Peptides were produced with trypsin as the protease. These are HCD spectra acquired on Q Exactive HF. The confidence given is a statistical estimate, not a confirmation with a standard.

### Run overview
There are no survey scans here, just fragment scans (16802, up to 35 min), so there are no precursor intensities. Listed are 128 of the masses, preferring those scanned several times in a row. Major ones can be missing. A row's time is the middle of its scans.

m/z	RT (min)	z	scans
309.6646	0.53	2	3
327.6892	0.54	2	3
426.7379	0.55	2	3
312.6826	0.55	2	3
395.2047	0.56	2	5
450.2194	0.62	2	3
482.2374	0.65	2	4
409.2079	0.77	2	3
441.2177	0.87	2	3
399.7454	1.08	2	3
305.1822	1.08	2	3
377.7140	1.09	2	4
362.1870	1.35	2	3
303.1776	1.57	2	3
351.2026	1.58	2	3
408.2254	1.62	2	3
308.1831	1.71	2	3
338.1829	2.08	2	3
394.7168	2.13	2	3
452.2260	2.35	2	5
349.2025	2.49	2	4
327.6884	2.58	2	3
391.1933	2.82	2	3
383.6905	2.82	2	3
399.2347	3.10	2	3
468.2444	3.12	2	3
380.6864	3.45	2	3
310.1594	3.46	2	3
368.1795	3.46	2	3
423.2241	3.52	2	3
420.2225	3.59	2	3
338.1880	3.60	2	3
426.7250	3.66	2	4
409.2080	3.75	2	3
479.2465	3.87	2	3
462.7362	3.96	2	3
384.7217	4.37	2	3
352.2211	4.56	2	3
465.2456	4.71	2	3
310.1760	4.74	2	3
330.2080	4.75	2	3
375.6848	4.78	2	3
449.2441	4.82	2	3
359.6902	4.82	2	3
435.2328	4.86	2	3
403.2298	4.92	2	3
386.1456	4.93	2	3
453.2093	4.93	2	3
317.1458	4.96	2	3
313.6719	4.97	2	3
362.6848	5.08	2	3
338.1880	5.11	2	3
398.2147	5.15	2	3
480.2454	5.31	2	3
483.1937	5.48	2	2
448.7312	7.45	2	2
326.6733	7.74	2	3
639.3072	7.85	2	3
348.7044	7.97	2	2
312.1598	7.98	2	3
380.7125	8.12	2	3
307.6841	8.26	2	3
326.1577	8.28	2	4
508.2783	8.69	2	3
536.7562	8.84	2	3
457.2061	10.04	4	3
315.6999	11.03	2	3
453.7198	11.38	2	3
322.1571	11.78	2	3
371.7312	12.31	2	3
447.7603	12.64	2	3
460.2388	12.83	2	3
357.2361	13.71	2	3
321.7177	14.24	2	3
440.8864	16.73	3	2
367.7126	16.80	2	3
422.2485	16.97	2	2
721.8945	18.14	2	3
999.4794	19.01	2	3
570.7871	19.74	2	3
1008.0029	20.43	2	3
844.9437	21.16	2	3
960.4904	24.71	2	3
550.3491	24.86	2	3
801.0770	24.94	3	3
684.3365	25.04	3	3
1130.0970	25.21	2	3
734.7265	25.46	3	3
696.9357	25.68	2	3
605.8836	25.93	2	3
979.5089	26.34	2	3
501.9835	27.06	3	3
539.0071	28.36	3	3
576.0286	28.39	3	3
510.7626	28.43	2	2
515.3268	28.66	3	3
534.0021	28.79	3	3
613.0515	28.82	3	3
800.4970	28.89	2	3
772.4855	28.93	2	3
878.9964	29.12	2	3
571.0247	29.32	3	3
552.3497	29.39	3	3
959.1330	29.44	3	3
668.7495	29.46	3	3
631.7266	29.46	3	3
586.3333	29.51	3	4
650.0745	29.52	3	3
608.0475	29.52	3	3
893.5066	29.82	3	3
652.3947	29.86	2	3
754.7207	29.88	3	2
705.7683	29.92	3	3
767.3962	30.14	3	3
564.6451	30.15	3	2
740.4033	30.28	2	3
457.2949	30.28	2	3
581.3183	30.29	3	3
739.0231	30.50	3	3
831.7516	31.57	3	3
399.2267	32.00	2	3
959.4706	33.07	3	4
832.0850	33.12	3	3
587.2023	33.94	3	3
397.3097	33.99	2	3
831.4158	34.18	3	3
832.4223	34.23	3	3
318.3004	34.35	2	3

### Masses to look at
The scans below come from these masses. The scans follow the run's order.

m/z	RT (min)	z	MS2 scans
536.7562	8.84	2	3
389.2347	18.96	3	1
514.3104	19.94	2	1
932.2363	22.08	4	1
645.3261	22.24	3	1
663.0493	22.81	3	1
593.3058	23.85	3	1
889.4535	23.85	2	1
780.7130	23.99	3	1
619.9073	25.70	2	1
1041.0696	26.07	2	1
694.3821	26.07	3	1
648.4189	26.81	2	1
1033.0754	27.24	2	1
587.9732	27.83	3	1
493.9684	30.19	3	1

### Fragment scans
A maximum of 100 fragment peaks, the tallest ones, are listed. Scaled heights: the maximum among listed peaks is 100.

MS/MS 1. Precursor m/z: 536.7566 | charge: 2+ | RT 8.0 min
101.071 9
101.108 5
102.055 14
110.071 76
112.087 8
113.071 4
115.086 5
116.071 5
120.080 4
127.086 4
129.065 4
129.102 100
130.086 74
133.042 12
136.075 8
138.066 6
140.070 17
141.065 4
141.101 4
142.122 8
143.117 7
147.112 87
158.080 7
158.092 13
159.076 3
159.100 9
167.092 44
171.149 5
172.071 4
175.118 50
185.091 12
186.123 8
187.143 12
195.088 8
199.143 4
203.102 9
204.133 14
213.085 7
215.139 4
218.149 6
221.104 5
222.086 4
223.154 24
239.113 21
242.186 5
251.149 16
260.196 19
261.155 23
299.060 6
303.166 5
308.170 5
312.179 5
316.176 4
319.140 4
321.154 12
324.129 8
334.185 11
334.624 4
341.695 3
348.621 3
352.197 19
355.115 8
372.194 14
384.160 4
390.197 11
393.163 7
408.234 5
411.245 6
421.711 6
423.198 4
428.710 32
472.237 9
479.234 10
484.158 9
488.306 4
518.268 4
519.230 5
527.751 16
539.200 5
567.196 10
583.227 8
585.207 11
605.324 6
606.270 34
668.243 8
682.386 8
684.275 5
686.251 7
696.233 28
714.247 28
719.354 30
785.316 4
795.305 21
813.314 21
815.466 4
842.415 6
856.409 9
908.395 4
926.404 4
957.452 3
Ranking:
* ETC[Carbamidomethyl]H[Carbamidomethyl]EVLK - good
What each peak is:
immonium K 101.108
a1 102.055
immonium H 110.071
y1-H2O 129.102
y1-NH3 130.086
immonium C(cam) 133.042
y1 147.112
a2 203.102
b2-H2O 213.085
y2-H2O 242.186
y2 260.196
y5^2 341.695
b5-H2O^2 348.621
y6^2 421.711
internal H[Carbamidomethyl]EV 423.198
y7^2 472.237
internal C[Carbamidomethyl]H[Carbamidomethyl]E 484.158
y4 488.306
precursor-H2O^2 527.751
b4-H2O 567.196
internal C[Carbamidomethyl]H[Carbamidomethyl]EV 583.227
b4 585.207
y5 682.386
a5 686.251
b5-H2O 696.233
b5 714.247
a6 785.316
b6-H2O 795.305
b6 813.314
y6 842.415
b7-H2O 908.395
b7 926.404

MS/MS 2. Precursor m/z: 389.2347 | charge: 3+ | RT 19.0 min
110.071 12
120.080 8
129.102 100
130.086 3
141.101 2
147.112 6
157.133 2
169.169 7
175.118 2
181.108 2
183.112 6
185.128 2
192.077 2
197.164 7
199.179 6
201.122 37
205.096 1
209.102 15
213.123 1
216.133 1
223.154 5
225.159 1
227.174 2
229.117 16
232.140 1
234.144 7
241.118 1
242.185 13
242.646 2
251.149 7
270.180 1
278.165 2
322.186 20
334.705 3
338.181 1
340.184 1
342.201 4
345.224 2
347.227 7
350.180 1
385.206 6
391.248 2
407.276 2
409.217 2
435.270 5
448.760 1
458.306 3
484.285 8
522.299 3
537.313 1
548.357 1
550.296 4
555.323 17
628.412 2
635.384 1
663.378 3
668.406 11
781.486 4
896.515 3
Ranking:
* [Carbamidomethyl]-VLDLIAHISK - fair
What each peak is:
immonium H 110.071
a1 129.102
y1-NH3 130.086
y1 147.112
internal IA-CO 157.133
internal AH-CO 181.108
internal IS-H2O 183.112
internal IA 185.128
internal LI-CO 199.179
internal IS 201.122
internal AH 209.102
y2-H2O 216.133
internal HI-CO 223.154
internal LI 227.174
internal LD 229.117
y2 234.144
a2 242.185
y4^2 242.646
internal HI 251.149
b2 270.180
y5^2 278.165
internal IAH 322.186
y6^2 334.705
internal HIS 338.181
internal LDL 342.201
y3 347.227
b3 385.206
y7^2 391.248
internal AHIS 409.217
internal LIAH 435.270
y8^2 448.760
y4 484.285
y5-H2O 537.313
y5 555.323
y6 668.406
y7 781.486
y8 896.515

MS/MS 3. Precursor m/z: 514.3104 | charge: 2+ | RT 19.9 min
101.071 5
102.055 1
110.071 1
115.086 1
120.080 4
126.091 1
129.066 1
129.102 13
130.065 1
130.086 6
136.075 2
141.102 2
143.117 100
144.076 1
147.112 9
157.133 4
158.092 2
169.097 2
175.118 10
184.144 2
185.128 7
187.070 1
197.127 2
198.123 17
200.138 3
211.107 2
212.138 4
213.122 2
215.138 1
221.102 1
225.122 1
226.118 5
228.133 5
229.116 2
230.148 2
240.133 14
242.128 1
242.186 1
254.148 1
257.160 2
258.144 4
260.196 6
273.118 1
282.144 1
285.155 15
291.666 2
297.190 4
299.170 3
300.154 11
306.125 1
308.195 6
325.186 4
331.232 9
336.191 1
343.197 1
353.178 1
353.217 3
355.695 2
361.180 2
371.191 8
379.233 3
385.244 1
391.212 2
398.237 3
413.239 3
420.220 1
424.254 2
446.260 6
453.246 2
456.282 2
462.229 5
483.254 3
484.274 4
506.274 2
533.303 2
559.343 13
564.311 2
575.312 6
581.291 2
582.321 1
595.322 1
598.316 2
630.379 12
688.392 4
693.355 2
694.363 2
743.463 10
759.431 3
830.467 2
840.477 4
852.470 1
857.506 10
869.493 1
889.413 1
Ranking:
* [Carbamidomethyl]-LNLALDALK - good
What each peak is:
y1-H2O 129.102
y1-NH3 130.086
a1 143.117
y1 147.112
internal LA-CO 157.133
internal LA 185.128
internal DA 187.070
internal NL-CO 200.138
internal NL 228.133
internal LD 229.116
y2-H2O 242.186
a2 257.160
y2 260.196
b2 285.155
internal NLA 299.170
internal ALD 300.154
y3 331.232
internal ALDA 371.191
b3 398.237
internal LALD 413.239
y4 446.260
y5 559.343
y6 630.379
y7 743.463
y8-NH3 840.477
y8 857.506

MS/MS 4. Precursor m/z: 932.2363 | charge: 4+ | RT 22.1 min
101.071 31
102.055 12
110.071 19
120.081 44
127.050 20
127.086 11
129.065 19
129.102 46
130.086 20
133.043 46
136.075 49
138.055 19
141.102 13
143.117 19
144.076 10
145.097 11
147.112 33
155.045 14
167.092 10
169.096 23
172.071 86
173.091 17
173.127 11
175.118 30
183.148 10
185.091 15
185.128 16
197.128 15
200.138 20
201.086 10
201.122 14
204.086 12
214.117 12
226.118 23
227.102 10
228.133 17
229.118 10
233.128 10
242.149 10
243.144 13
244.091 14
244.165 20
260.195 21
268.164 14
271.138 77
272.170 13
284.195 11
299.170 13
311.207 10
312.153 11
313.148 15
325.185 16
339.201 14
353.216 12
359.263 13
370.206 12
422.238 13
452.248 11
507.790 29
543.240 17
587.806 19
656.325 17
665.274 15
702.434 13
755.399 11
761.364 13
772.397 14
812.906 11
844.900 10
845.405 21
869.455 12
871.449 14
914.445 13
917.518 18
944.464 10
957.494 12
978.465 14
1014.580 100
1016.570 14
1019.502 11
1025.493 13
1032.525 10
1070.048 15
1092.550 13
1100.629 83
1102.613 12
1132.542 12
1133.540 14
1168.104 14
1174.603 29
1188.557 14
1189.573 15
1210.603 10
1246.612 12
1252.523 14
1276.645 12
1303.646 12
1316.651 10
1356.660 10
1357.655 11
Ranking:
* GNVVNLALGFSHPIDHQLPAGITAEC[Carbamidomethyl]PSQTEIVLK - good
What each peak is:
immonium Q 101.071
immonium E 102.055
immonium H 110.071
immonium F 120.081
y1-H2O 129.102
y1-NH3 130.086
immonium C(cam) 133.043
a2 144.076
y1 147.112
b2-NH3 155.045
b2 172.071
internal PAG 226.118
internal ALG 242.149
a3 243.144
y2 260.195
b3 271.138
internal NLA 299.170
internal PSQ 313.148
internal QLP 339.201
y3 359.263
b4 370.206
y9^2 507.790
internal PSQTE 543.240
y10^2 587.806
internal PSQTEI 656.325
y6 702.434
y8 917.518
y9 1014.580
b20-NH3^2 1032.525
b23-NH3^2 1168.104
y10 1174.603
b25^2 1276.645
y11 1303.646
b26^2 1356.660
y12-NH3 1357.655

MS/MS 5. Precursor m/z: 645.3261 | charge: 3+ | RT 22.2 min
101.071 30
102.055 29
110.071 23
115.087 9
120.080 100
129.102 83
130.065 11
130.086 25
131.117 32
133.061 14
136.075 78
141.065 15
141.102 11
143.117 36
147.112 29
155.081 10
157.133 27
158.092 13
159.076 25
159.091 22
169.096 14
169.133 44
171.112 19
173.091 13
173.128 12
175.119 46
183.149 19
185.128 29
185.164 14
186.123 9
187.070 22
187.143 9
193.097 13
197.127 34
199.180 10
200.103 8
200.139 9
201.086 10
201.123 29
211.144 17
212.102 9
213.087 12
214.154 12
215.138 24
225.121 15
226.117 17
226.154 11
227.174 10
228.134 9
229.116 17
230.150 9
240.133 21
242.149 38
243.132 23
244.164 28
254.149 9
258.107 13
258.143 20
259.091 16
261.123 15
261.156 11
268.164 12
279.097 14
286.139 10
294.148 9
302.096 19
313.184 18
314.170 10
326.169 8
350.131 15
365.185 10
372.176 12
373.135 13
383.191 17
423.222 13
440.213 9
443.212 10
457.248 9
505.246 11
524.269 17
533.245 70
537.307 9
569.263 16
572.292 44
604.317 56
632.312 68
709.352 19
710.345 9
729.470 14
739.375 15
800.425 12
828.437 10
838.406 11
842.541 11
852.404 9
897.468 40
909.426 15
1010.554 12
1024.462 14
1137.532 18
Ranking:
* IQALEEILDAEHPNWR - firm
What each peak is:
immonium Q 101.071
immonium E 102.055
immonium H 110.071
y1-NH3 158.092
immonium W 159.091
y1 175.119
a2 214.154
b2-NH3 225.121
b2 242.149
b3 313.184
b5-H2O 537.307
y4 572.292
y5 709.352
y6 838.406
y7 909.426
y8 1024.462
y9 1137.532

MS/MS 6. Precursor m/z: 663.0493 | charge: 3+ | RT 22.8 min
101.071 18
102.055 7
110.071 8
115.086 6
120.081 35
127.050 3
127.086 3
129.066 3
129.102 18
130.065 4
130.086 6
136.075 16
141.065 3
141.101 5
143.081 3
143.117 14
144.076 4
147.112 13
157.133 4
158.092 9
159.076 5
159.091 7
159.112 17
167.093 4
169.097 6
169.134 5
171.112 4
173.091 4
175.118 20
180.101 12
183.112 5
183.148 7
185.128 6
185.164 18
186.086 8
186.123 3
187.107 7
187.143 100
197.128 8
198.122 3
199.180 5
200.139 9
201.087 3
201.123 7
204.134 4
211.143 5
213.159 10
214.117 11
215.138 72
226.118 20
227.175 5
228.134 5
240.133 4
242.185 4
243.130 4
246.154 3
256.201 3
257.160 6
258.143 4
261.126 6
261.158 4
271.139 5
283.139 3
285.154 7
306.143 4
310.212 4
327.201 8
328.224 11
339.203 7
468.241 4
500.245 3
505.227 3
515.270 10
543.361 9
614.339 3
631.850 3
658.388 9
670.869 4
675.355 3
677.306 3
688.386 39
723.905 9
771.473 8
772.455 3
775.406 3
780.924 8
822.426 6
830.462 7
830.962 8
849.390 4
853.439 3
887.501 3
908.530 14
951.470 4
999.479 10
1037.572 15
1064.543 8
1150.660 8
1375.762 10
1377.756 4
Ranking:
* TLIVNAPQIEHIDALLAR - firm
What each peak is:
immonium Q 101.071
immonium E 102.055
immonium H 110.071
internal AP-CO 141.101
internal AL-CO 157.133
y1-NH3 158.092
internal AP 169.097
y1 175.118
internal AL 185.128
internal IV-CO 185.164
internal NA 186.086
internal VN-CO 186.123
a2 187.143
b2-H2O 197.128
internal PQ-CO 198.122
internal LI-CO 199.180
internal IV 213.159
internal VN 214.117
b2 215.138
internal PQ 226.118
internal LI 227.175
y2 246.154
internal NAP 283.139
internal VNA 285.154
b3-H2O 310.212
internal IVN 327.201
b3 328.224
internal PQI 339.203
internal PQIE 468.241
y5 543.361
y6 658.388
y12^2 688.386
y13^2 723.905
y7 771.473
y14^2 780.924
y15^2 830.462
y15^2 M+1 830.962
y8 908.530
y9 1037.572
y10 1150.660
y12 1375.762

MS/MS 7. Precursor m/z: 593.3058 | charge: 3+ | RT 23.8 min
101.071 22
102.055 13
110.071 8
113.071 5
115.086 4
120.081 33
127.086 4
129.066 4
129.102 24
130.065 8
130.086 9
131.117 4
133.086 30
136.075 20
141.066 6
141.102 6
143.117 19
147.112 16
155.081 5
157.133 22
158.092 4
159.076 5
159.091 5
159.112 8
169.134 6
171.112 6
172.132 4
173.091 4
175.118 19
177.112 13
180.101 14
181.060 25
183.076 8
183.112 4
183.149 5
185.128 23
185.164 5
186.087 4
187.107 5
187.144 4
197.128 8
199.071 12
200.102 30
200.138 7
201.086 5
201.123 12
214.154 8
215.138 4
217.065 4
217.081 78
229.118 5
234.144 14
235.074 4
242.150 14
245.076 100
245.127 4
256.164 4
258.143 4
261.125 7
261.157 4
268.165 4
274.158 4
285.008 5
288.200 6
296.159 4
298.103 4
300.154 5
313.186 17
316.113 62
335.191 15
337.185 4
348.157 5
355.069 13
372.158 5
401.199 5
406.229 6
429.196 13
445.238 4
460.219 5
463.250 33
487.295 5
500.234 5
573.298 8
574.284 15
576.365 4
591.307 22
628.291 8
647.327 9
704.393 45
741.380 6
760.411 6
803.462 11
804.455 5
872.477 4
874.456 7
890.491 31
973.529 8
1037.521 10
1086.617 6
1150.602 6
Ranking:
* DEAIAQLM[Oxidation]SVIQGATSK - firm
What each peak is:
immonium Q 101.071
immonium E 102.055
internal GA 129.066
y1-H2O 129.102
y1-NH3 130.086
y1 147.112
internal AT-H2O 155.081
internal AI-CO 157.133
internal QG-CO 158.092
internal SV-CO 159.112
internal AT 173.091
internal EA-H2O 183.076
internal AI 185.128
internal QG 186.087
internal SV 187.107
internal AQ 200.102
internal EA 201.086
internal QL-CO 214.154
internal M[Oxidation]S-H2O 217.065
a2 217.081
y2 234.144
internal M[Oxidation]S 235.074
internal QL 242.150
b2 245.076
internal AIA 256.164
internal LM[Oxidation] 261.125
y6^2 296.159
b3-H2O 298.103
internal IAQ 313.186
b3 316.113
y3 335.191
internal LM[Oxidation]S 348.157
a4 401.199
y4 406.229
b4 429.196
y5-H2O 445.238
internal AQLM[Oxidation] 460.219
y5 463.250
b5 500.234
y6-H2O 573.298
y6-NH3 574.284
y6 591.307
b6 628.291
y7 704.393
b7 741.380
y8 803.462
y9-H2O 872.477
y9 890.491
y10-CH4SO 973.529
y10 1037.521
y11-CH4SO 1086.617
y11 1150.602

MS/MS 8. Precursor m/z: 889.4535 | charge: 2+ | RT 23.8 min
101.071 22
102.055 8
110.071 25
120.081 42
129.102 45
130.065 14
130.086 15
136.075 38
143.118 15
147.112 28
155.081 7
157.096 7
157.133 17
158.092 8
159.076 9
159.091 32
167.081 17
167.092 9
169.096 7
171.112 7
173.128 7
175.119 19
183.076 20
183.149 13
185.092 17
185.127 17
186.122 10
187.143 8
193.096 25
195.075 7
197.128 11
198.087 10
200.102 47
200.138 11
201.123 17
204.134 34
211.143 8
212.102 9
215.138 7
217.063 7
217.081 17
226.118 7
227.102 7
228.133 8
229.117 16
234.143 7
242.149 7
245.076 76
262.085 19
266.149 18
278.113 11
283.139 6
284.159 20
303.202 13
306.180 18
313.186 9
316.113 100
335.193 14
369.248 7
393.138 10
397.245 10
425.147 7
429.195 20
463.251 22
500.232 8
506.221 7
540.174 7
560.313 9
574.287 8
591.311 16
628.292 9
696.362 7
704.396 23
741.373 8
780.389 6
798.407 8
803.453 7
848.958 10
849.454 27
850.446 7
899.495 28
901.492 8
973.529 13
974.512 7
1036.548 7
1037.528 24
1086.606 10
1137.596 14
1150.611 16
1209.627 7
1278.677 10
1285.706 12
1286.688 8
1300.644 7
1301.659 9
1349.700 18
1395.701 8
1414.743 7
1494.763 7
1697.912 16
Same neutral mass as scan 7, at another charge and at about the same time. Recurring here: scan 7's y2, y3, y5, y6, y7, y8, y10 and y11.
Ranking:
* DEAIAQLM[Oxidation]SVIQGATSK - firm
What each peak is:
immonium Q 101.071
immonium E 102.055
y1-H2O 129.102
y1-NH3 130.086
y1 147.112
a2 217.081
y2 234.143
b2 245.076
internal IAQ 313.186
b3 316.113
y3 335.193
b4 429.195
y5 463.251
b5 500.232
y6-NH3 574.287
y6 591.311
b6 628.292
y7 704.396
b7 741.373
y8 803.453
y10-CH4SO 973.529
y10 1037.528
y11-CH4SO 1086.606
y11 1150.611
y12 1278.677
y13-CH4SO 1285.706
y13 1349.700

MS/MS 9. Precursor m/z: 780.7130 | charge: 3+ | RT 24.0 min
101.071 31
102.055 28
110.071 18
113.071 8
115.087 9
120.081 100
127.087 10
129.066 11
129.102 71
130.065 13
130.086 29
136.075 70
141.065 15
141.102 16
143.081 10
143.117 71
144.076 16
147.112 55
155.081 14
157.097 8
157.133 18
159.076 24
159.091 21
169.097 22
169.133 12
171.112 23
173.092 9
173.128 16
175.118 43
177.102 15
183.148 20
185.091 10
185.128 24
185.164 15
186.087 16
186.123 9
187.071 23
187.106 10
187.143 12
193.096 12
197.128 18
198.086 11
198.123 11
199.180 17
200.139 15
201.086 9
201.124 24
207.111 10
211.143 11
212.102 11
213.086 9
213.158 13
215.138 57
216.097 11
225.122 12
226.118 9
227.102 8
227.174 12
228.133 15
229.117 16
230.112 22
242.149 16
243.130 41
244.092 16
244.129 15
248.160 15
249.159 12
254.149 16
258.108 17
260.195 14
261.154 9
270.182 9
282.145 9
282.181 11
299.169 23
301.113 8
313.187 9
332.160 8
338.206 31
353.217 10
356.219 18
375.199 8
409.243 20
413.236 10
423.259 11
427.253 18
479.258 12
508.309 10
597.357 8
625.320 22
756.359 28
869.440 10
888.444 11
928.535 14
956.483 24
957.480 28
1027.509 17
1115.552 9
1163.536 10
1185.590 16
Ranking:
* ELLAVAADAGDEGTASLMSDYIK - firm
What each peak is:
a1 102.055
y1-H2O 129.102
y1-NH3 130.086
immonium Y 136.075
y1 147.112
internal GTA-H2O 212.102
a2 215.138
b2-H2O 225.122
internal GTA 230.112
internal AVA 242.149
b2 243.130
internal DAG 244.092
internal AAD 258.108
y2 260.195
internal AVAA 313.187
internal SLM 332.160
b3-H2O 338.206
b3 356.219
b4-H2O 409.243
y3 423.259
b4 427.253
b5-H2O 508.309
b6 597.357
y5 625.320
y6 756.359
y7 869.440
y8 956.483
y8 M+1 957.480
y9 1027.509
y11 1185.590

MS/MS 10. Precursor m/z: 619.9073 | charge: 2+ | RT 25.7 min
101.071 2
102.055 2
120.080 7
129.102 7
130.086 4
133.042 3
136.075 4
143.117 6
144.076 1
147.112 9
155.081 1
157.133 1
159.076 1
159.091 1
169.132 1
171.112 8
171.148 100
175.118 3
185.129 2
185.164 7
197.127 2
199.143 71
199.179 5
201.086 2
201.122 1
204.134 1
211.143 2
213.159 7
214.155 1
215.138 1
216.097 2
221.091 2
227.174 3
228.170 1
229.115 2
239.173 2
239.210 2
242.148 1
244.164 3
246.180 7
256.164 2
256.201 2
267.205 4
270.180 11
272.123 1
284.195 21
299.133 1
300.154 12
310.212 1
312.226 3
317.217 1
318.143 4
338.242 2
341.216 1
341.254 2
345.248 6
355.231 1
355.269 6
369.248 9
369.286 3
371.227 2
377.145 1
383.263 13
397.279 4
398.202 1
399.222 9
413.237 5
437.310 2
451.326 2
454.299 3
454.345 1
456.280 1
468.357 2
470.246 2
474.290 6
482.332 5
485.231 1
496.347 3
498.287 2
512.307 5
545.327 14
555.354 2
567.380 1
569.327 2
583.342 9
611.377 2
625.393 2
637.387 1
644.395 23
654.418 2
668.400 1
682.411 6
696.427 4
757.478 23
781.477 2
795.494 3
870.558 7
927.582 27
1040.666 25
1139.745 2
Ranking:
* VVLGLIVAEVVK - firm
What each peak is:
immonium E 102.055
y1-H2O 129.102
y1-NH3 130.086
internal LG-CO 143.117
y1 147.112
internal LG 171.112
a2 171.148
internal VL-CO 185.164
b2 199.143
internal LI-CO 199.179
internal AE 201.086
internal EV-CO 201.122
internal VL 213.159
internal LI 227.174
y2-H2O 228.170
internal EV 229.115
y2 246.180
internal VLG 270.180
internal LGL 284.195
internal VAE 300.154
b3 312.226
a4 341.254
y3 345.248
b4 369.248
internal VLGL 383.263
internal LGLI 397.279
internal VAEV 399.222
internal IVAE 413.237
y4-H2O 456.280
y4 474.290
b5 482.332
y5 545.327
y6 644.395
y7 757.478
y8 870.558
y9 927.582
y10 1040.666

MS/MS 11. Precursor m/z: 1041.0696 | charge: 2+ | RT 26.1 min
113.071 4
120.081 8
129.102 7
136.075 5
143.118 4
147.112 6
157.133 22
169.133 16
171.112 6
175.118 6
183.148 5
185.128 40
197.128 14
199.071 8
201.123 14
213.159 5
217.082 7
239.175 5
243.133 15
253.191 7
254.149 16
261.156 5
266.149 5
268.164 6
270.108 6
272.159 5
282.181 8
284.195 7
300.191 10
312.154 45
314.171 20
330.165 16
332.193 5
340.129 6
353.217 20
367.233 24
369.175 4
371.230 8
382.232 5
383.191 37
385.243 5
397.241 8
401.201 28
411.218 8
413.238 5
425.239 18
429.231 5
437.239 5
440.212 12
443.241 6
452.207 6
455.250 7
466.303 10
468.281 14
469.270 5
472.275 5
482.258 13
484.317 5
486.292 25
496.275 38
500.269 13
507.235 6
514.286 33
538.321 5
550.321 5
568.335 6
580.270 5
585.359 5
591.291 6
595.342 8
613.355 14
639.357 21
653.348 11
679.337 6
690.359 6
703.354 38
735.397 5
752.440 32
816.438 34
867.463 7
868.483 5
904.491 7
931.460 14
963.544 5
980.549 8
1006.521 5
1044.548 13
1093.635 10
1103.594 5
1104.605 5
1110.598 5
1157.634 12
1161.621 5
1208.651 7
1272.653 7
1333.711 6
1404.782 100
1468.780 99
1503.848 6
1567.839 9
Ranking:
* ALESLVPVDIIDLPVGM[Oxidation]QR - firm
What each peak is:
a2 157.133
y1 175.118
b2 185.128
internal PVG 254.149
internal SLV-H2O 282.181
internal SLV 300.191
internal PVD 312.154
b3 314.171
internal LES 330.165
internal LPVG 367.233
b4-H2O 383.191
internal SLVP 397.241
b4 401.201
internal PVDI 425.239
internal ESLV 429.231
a5 486.292
b5-H2O 496.275
y4 507.235
b5 514.286
internal PVDII 538.321
a6 585.359
b6-H2O 595.342
b6 613.355
y6-CH4SO 639.357
internal PVDIID 653.348
y6 703.354
y7-CH4SO 752.440
y7 816.438
y8-CH4SO 867.463
y8 931.460
y9-CH4SO 980.549
y9 1044.548
y10-CH4SO 1093.635
y10 1157.634
y11 1272.653
y13-CH4SO 1404.782
y13 1468.780
y14-CH4SO 1503.848
y14 1567.839

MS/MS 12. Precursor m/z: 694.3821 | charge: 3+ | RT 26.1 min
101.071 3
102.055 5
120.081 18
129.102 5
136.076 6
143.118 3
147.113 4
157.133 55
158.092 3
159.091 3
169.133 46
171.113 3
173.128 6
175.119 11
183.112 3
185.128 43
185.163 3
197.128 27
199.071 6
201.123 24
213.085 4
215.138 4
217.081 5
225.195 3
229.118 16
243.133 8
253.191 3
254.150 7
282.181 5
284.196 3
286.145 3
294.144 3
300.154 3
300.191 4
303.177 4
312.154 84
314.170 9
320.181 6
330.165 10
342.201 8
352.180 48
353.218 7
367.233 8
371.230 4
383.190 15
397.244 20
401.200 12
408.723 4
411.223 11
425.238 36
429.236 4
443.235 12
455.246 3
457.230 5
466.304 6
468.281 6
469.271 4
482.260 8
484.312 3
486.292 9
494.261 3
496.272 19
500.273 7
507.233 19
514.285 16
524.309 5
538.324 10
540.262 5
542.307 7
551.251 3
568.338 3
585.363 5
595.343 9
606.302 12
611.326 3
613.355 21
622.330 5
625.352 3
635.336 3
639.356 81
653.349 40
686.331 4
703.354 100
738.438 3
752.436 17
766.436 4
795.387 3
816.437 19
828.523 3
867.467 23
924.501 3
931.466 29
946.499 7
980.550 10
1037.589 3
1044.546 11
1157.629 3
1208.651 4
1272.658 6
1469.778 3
The same neutral mass as scan 11, in a different charge state and at about the same time. Recurring here: that scan's y1, y4, y6, y7, y8, y9, y10 and y11.
Ranking:
* ALESLVPVDIIDLPVGM[Oxidation]QR - firm
What each peak is:
immonium Q 101.071
immonium E 102.055
a2 157.133
y1-NH3 158.092
y1 175.119
b2 185.128
internal PVG 254.150
internal SLV-H2O 282.181
internal SLV 300.191
y2 303.177
internal PVD 312.154
b3 314.170
y6-CH4SO^2 320.181
internal LES 330.165
internal DII 342.201
y6^2 352.180
internal LPVG 367.233
b4-H2O 383.190
internal SLVP 397.244
b4 401.200
y7^2 408.723
internal VPVD 411.223
internal PVDI 425.238
internal ESLV 429.236
y4-CH4SO 443.235
y8-H2O^2 457.230
a5 486.292
b5-H2O 496.272
y4 507.233
b5 514.285
internal PVDII 538.324
y5-CH4SO 542.307
a6 585.363
b6-H2O 595.343
y5 606.302
b6 613.355
y6-CH4SO 639.356
internal PVDIID 653.349
y6-NH3 686.331
y6 703.354
y7-CH4SO 752.436
y7 816.437
y8-CH4SO 867.467
b9 924.501
y8 931.466
y9-CH4SO 980.550
b10 1037.589
y9 1044.546
y10 1157.629
y11 1272.658

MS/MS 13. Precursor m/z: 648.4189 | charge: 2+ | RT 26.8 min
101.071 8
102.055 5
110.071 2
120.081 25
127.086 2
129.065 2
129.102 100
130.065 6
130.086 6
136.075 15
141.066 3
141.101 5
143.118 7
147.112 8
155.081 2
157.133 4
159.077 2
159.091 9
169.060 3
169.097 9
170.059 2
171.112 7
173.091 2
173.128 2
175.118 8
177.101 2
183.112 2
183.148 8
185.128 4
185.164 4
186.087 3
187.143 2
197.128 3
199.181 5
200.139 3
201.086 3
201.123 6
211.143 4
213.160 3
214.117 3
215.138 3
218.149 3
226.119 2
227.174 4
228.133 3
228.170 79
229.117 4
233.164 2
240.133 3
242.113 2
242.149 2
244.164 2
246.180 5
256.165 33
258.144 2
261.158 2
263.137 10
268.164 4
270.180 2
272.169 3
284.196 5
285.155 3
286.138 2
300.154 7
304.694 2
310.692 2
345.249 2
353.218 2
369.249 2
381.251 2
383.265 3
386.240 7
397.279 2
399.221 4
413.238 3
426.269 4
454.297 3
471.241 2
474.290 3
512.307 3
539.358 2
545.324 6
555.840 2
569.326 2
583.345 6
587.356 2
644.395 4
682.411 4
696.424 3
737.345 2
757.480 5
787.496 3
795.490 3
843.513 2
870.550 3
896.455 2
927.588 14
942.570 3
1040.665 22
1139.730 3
Relative to scan 10, this peptide measures about 57.02 Da heavier. Recurring here: scan 10's y2, y3, y4, y5, y6, y7, y9 and y10. Moved by the same mass: that scan's b2 to 256.165, b3 to 369.249, b4 to 426.269, b5 to 539.358.
Ranking:
* [Carbamidomethyl]-VVLGLIVAEVVK - good
What each peak is:
immonium E 102.055
a1 129.102
y1-NH3 130.086
internal LG-CO 143.118
y1 147.112
internal LG 171.112
internal AE-CO 173.091
internal VL-CO 185.164
internal LI-CO 199.181
internal AE 201.086
internal EV-CO 201.123
internal VL 213.160
internal LI 227.174
a2 228.170
internal EV 229.117
y2 246.180
b2 256.165
internal VLG 270.180
internal LGL 284.196
internal VAE 300.154
y3 345.249
b3 369.249
internal VLGL 383.265
internal LGLI 397.279
internal VAEV 399.221
internal IVAE 413.238
b4 426.269
y4 474.290
b5 539.358
y5 545.324
y6 644.395
y7 757.480
y9 927.588
y10 1040.665
y11 1139.730

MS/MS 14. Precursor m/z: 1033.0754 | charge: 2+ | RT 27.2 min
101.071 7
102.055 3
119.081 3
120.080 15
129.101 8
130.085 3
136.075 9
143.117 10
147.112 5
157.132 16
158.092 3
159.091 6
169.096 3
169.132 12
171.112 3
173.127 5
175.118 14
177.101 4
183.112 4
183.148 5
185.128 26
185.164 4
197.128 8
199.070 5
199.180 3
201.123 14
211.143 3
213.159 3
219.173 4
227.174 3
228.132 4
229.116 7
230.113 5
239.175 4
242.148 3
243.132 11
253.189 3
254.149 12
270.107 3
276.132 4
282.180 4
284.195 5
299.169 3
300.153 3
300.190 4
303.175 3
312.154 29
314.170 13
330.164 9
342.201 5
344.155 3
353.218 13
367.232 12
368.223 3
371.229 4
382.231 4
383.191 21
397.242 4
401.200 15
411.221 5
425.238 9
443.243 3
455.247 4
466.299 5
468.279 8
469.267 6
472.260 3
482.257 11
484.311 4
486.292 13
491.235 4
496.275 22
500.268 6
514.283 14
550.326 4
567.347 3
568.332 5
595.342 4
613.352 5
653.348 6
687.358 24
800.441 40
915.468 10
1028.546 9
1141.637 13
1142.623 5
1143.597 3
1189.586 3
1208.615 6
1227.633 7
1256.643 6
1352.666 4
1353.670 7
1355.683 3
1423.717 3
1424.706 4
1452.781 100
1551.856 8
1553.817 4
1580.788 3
Relative to scan 12, this peptide measures about 15.99 Da lighter. Shared peaks include that scan's b2, b3, b4, b5, b6, y1 and y2. Shifted by that mass: scan 12's y4 to 491.235, y6 to 687.358, y7 to 800.441, y8 to 915.468, y9 to 1028.546.
Ranking:
* ALESLVPVDIIDLPVGMQR - good
What each peak is:
immonium Q 101.071
immonium E 102.055
a2 157.132
y1-NH3 158.092
internal VP-CO 169.132
internal SL-CO 173.127
y1 175.118
internal SL-H2O 183.112
internal LP-CO 183.148
b2 185.128
internal LV-CO 185.164
internal VP 197.128
internal II-CO 199.180
internal SL 201.123
internal LP 211.143
internal LV 213.159
internal II 227.174
internal DI 229.116
internal LE 243.132
internal PVG 254.149
internal SLV-H2O 282.180
internal SLV 300.190
y2 303.175
internal PVD 312.154
b3 314.170
internal LES 330.164
internal DII 342.201
internal LPVG 367.232
b4-H2O 383.191
internal SLVP 397.242
b4 401.200
internal VPVD 411.221
internal PVDI 425.238
a5 486.292
y4 491.235
b5-H2O 496.275
b5 514.283
b6-H2O 595.342
b6 613.352
internal PVDIID 653.348
y6 687.358
y7 800.441
y8 915.468
y9 1028.546
y10 1141.637
y11 1256.643
y13 1452.781
y14 1551.856

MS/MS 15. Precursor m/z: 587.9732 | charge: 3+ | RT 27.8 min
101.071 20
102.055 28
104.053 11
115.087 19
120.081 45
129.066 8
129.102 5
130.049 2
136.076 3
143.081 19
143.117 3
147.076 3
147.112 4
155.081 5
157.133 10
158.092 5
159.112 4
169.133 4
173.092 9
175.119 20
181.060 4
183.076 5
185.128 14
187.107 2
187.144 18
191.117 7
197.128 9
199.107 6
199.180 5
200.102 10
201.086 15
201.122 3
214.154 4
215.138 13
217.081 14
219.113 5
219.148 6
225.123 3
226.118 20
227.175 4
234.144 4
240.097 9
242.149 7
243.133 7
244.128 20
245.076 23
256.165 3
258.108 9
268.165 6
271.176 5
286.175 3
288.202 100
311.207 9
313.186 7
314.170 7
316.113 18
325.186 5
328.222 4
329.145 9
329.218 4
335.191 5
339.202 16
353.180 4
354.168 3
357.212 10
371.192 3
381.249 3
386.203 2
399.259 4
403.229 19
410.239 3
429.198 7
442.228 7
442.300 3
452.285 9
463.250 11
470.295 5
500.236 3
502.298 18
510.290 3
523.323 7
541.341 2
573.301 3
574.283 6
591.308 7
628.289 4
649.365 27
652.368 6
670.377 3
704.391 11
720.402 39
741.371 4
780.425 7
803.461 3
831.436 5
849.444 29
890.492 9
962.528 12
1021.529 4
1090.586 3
Against scan 8, this peptide measures about 15.99 Da lighter. Shared peaks include scan 8's b7, y1, y2, y3, y5, y6, y7 and y8. Moved by the same mass: scan 8's y10 to 1021.529.
Ranking:
* DEAIAQLMSVIQGATSK - firm
What each peak is:
immonium Q 101.071
immonium E 102.055
immonium M 104.053
y1-H2O 129.102
y1 147.112
a2 217.081
y2 234.144
b2 245.076
b3 316.113
y3 335.191
b4 429.198
y5 463.250
b5 500.236
y6-H2O 573.301
y6-NH3 574.283
y6 591.308
b6 628.289
y7 704.391
b7 741.371
y8 803.461
y9 890.492
y10 1021.529
Looks chimeric with: AATILAEQLEAFVDLR (3+, m/z 587.32): b2 143.081, y1 175.119, b3 244.128, y2 288.202, b4 357.212, y3 403.229, b5 470.295, y4 502.298, y5 649.365, b7 670.377, y6 720.402, y7 849.444, y8 962.528, y9 1090.586

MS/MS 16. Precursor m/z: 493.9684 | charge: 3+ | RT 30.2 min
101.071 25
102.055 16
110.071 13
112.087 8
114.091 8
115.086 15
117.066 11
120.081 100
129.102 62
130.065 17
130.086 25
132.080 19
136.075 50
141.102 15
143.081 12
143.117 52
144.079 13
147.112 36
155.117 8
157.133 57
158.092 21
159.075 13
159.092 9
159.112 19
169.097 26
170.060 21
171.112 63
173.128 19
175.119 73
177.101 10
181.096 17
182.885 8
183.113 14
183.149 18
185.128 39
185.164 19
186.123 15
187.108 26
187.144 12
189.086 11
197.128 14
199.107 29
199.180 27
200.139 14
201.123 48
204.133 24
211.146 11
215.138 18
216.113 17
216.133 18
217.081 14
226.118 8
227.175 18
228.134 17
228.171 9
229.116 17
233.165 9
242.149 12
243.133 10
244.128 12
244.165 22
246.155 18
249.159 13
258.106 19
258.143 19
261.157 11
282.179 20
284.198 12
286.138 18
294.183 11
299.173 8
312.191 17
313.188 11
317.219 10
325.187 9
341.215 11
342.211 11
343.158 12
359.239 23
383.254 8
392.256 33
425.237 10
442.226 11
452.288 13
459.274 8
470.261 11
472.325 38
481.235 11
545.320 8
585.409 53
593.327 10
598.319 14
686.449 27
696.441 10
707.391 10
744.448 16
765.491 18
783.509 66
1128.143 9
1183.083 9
Ranking: unidentified

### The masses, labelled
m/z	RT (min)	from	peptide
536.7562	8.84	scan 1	ETC[Carbamidomethyl]H[Carbamidomethyl]EVLK
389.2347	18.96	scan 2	[Carbamidomethyl]-VLDLIAHISK (uncertain)
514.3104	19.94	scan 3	[Carbamidomethyl]-LNLALDALK
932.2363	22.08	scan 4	GNVVNLALGFSHPIDHQLPAGITAEC[Carbamidomethyl]PSQTEIVLK
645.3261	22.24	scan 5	IQALEEILDAEHPNWR
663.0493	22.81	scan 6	TLIVNAPQIEHIDALLAR
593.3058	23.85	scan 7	DEAIAQLM[Oxidation]SVIQGATSK
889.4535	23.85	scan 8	DEAIAQLM[Oxidation]SVIQGATSK
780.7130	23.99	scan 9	ELLAVAADAGDEGTASLMSDYIK
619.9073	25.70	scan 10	VVLGLIVAEVVK
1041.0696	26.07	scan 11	ALESLVPVDIIDLPVGM[Oxidation]QR
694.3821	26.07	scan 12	ALESLVPVDIIDLPVGM[Oxidation]QR
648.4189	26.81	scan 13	[Carbamidomethyl]-VVLGLIVAEVVK
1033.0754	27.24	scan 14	ALESLVPVDIIDLPVGMQR
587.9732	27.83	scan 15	DEAIAQLMSVIQGATSK
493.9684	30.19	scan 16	unknown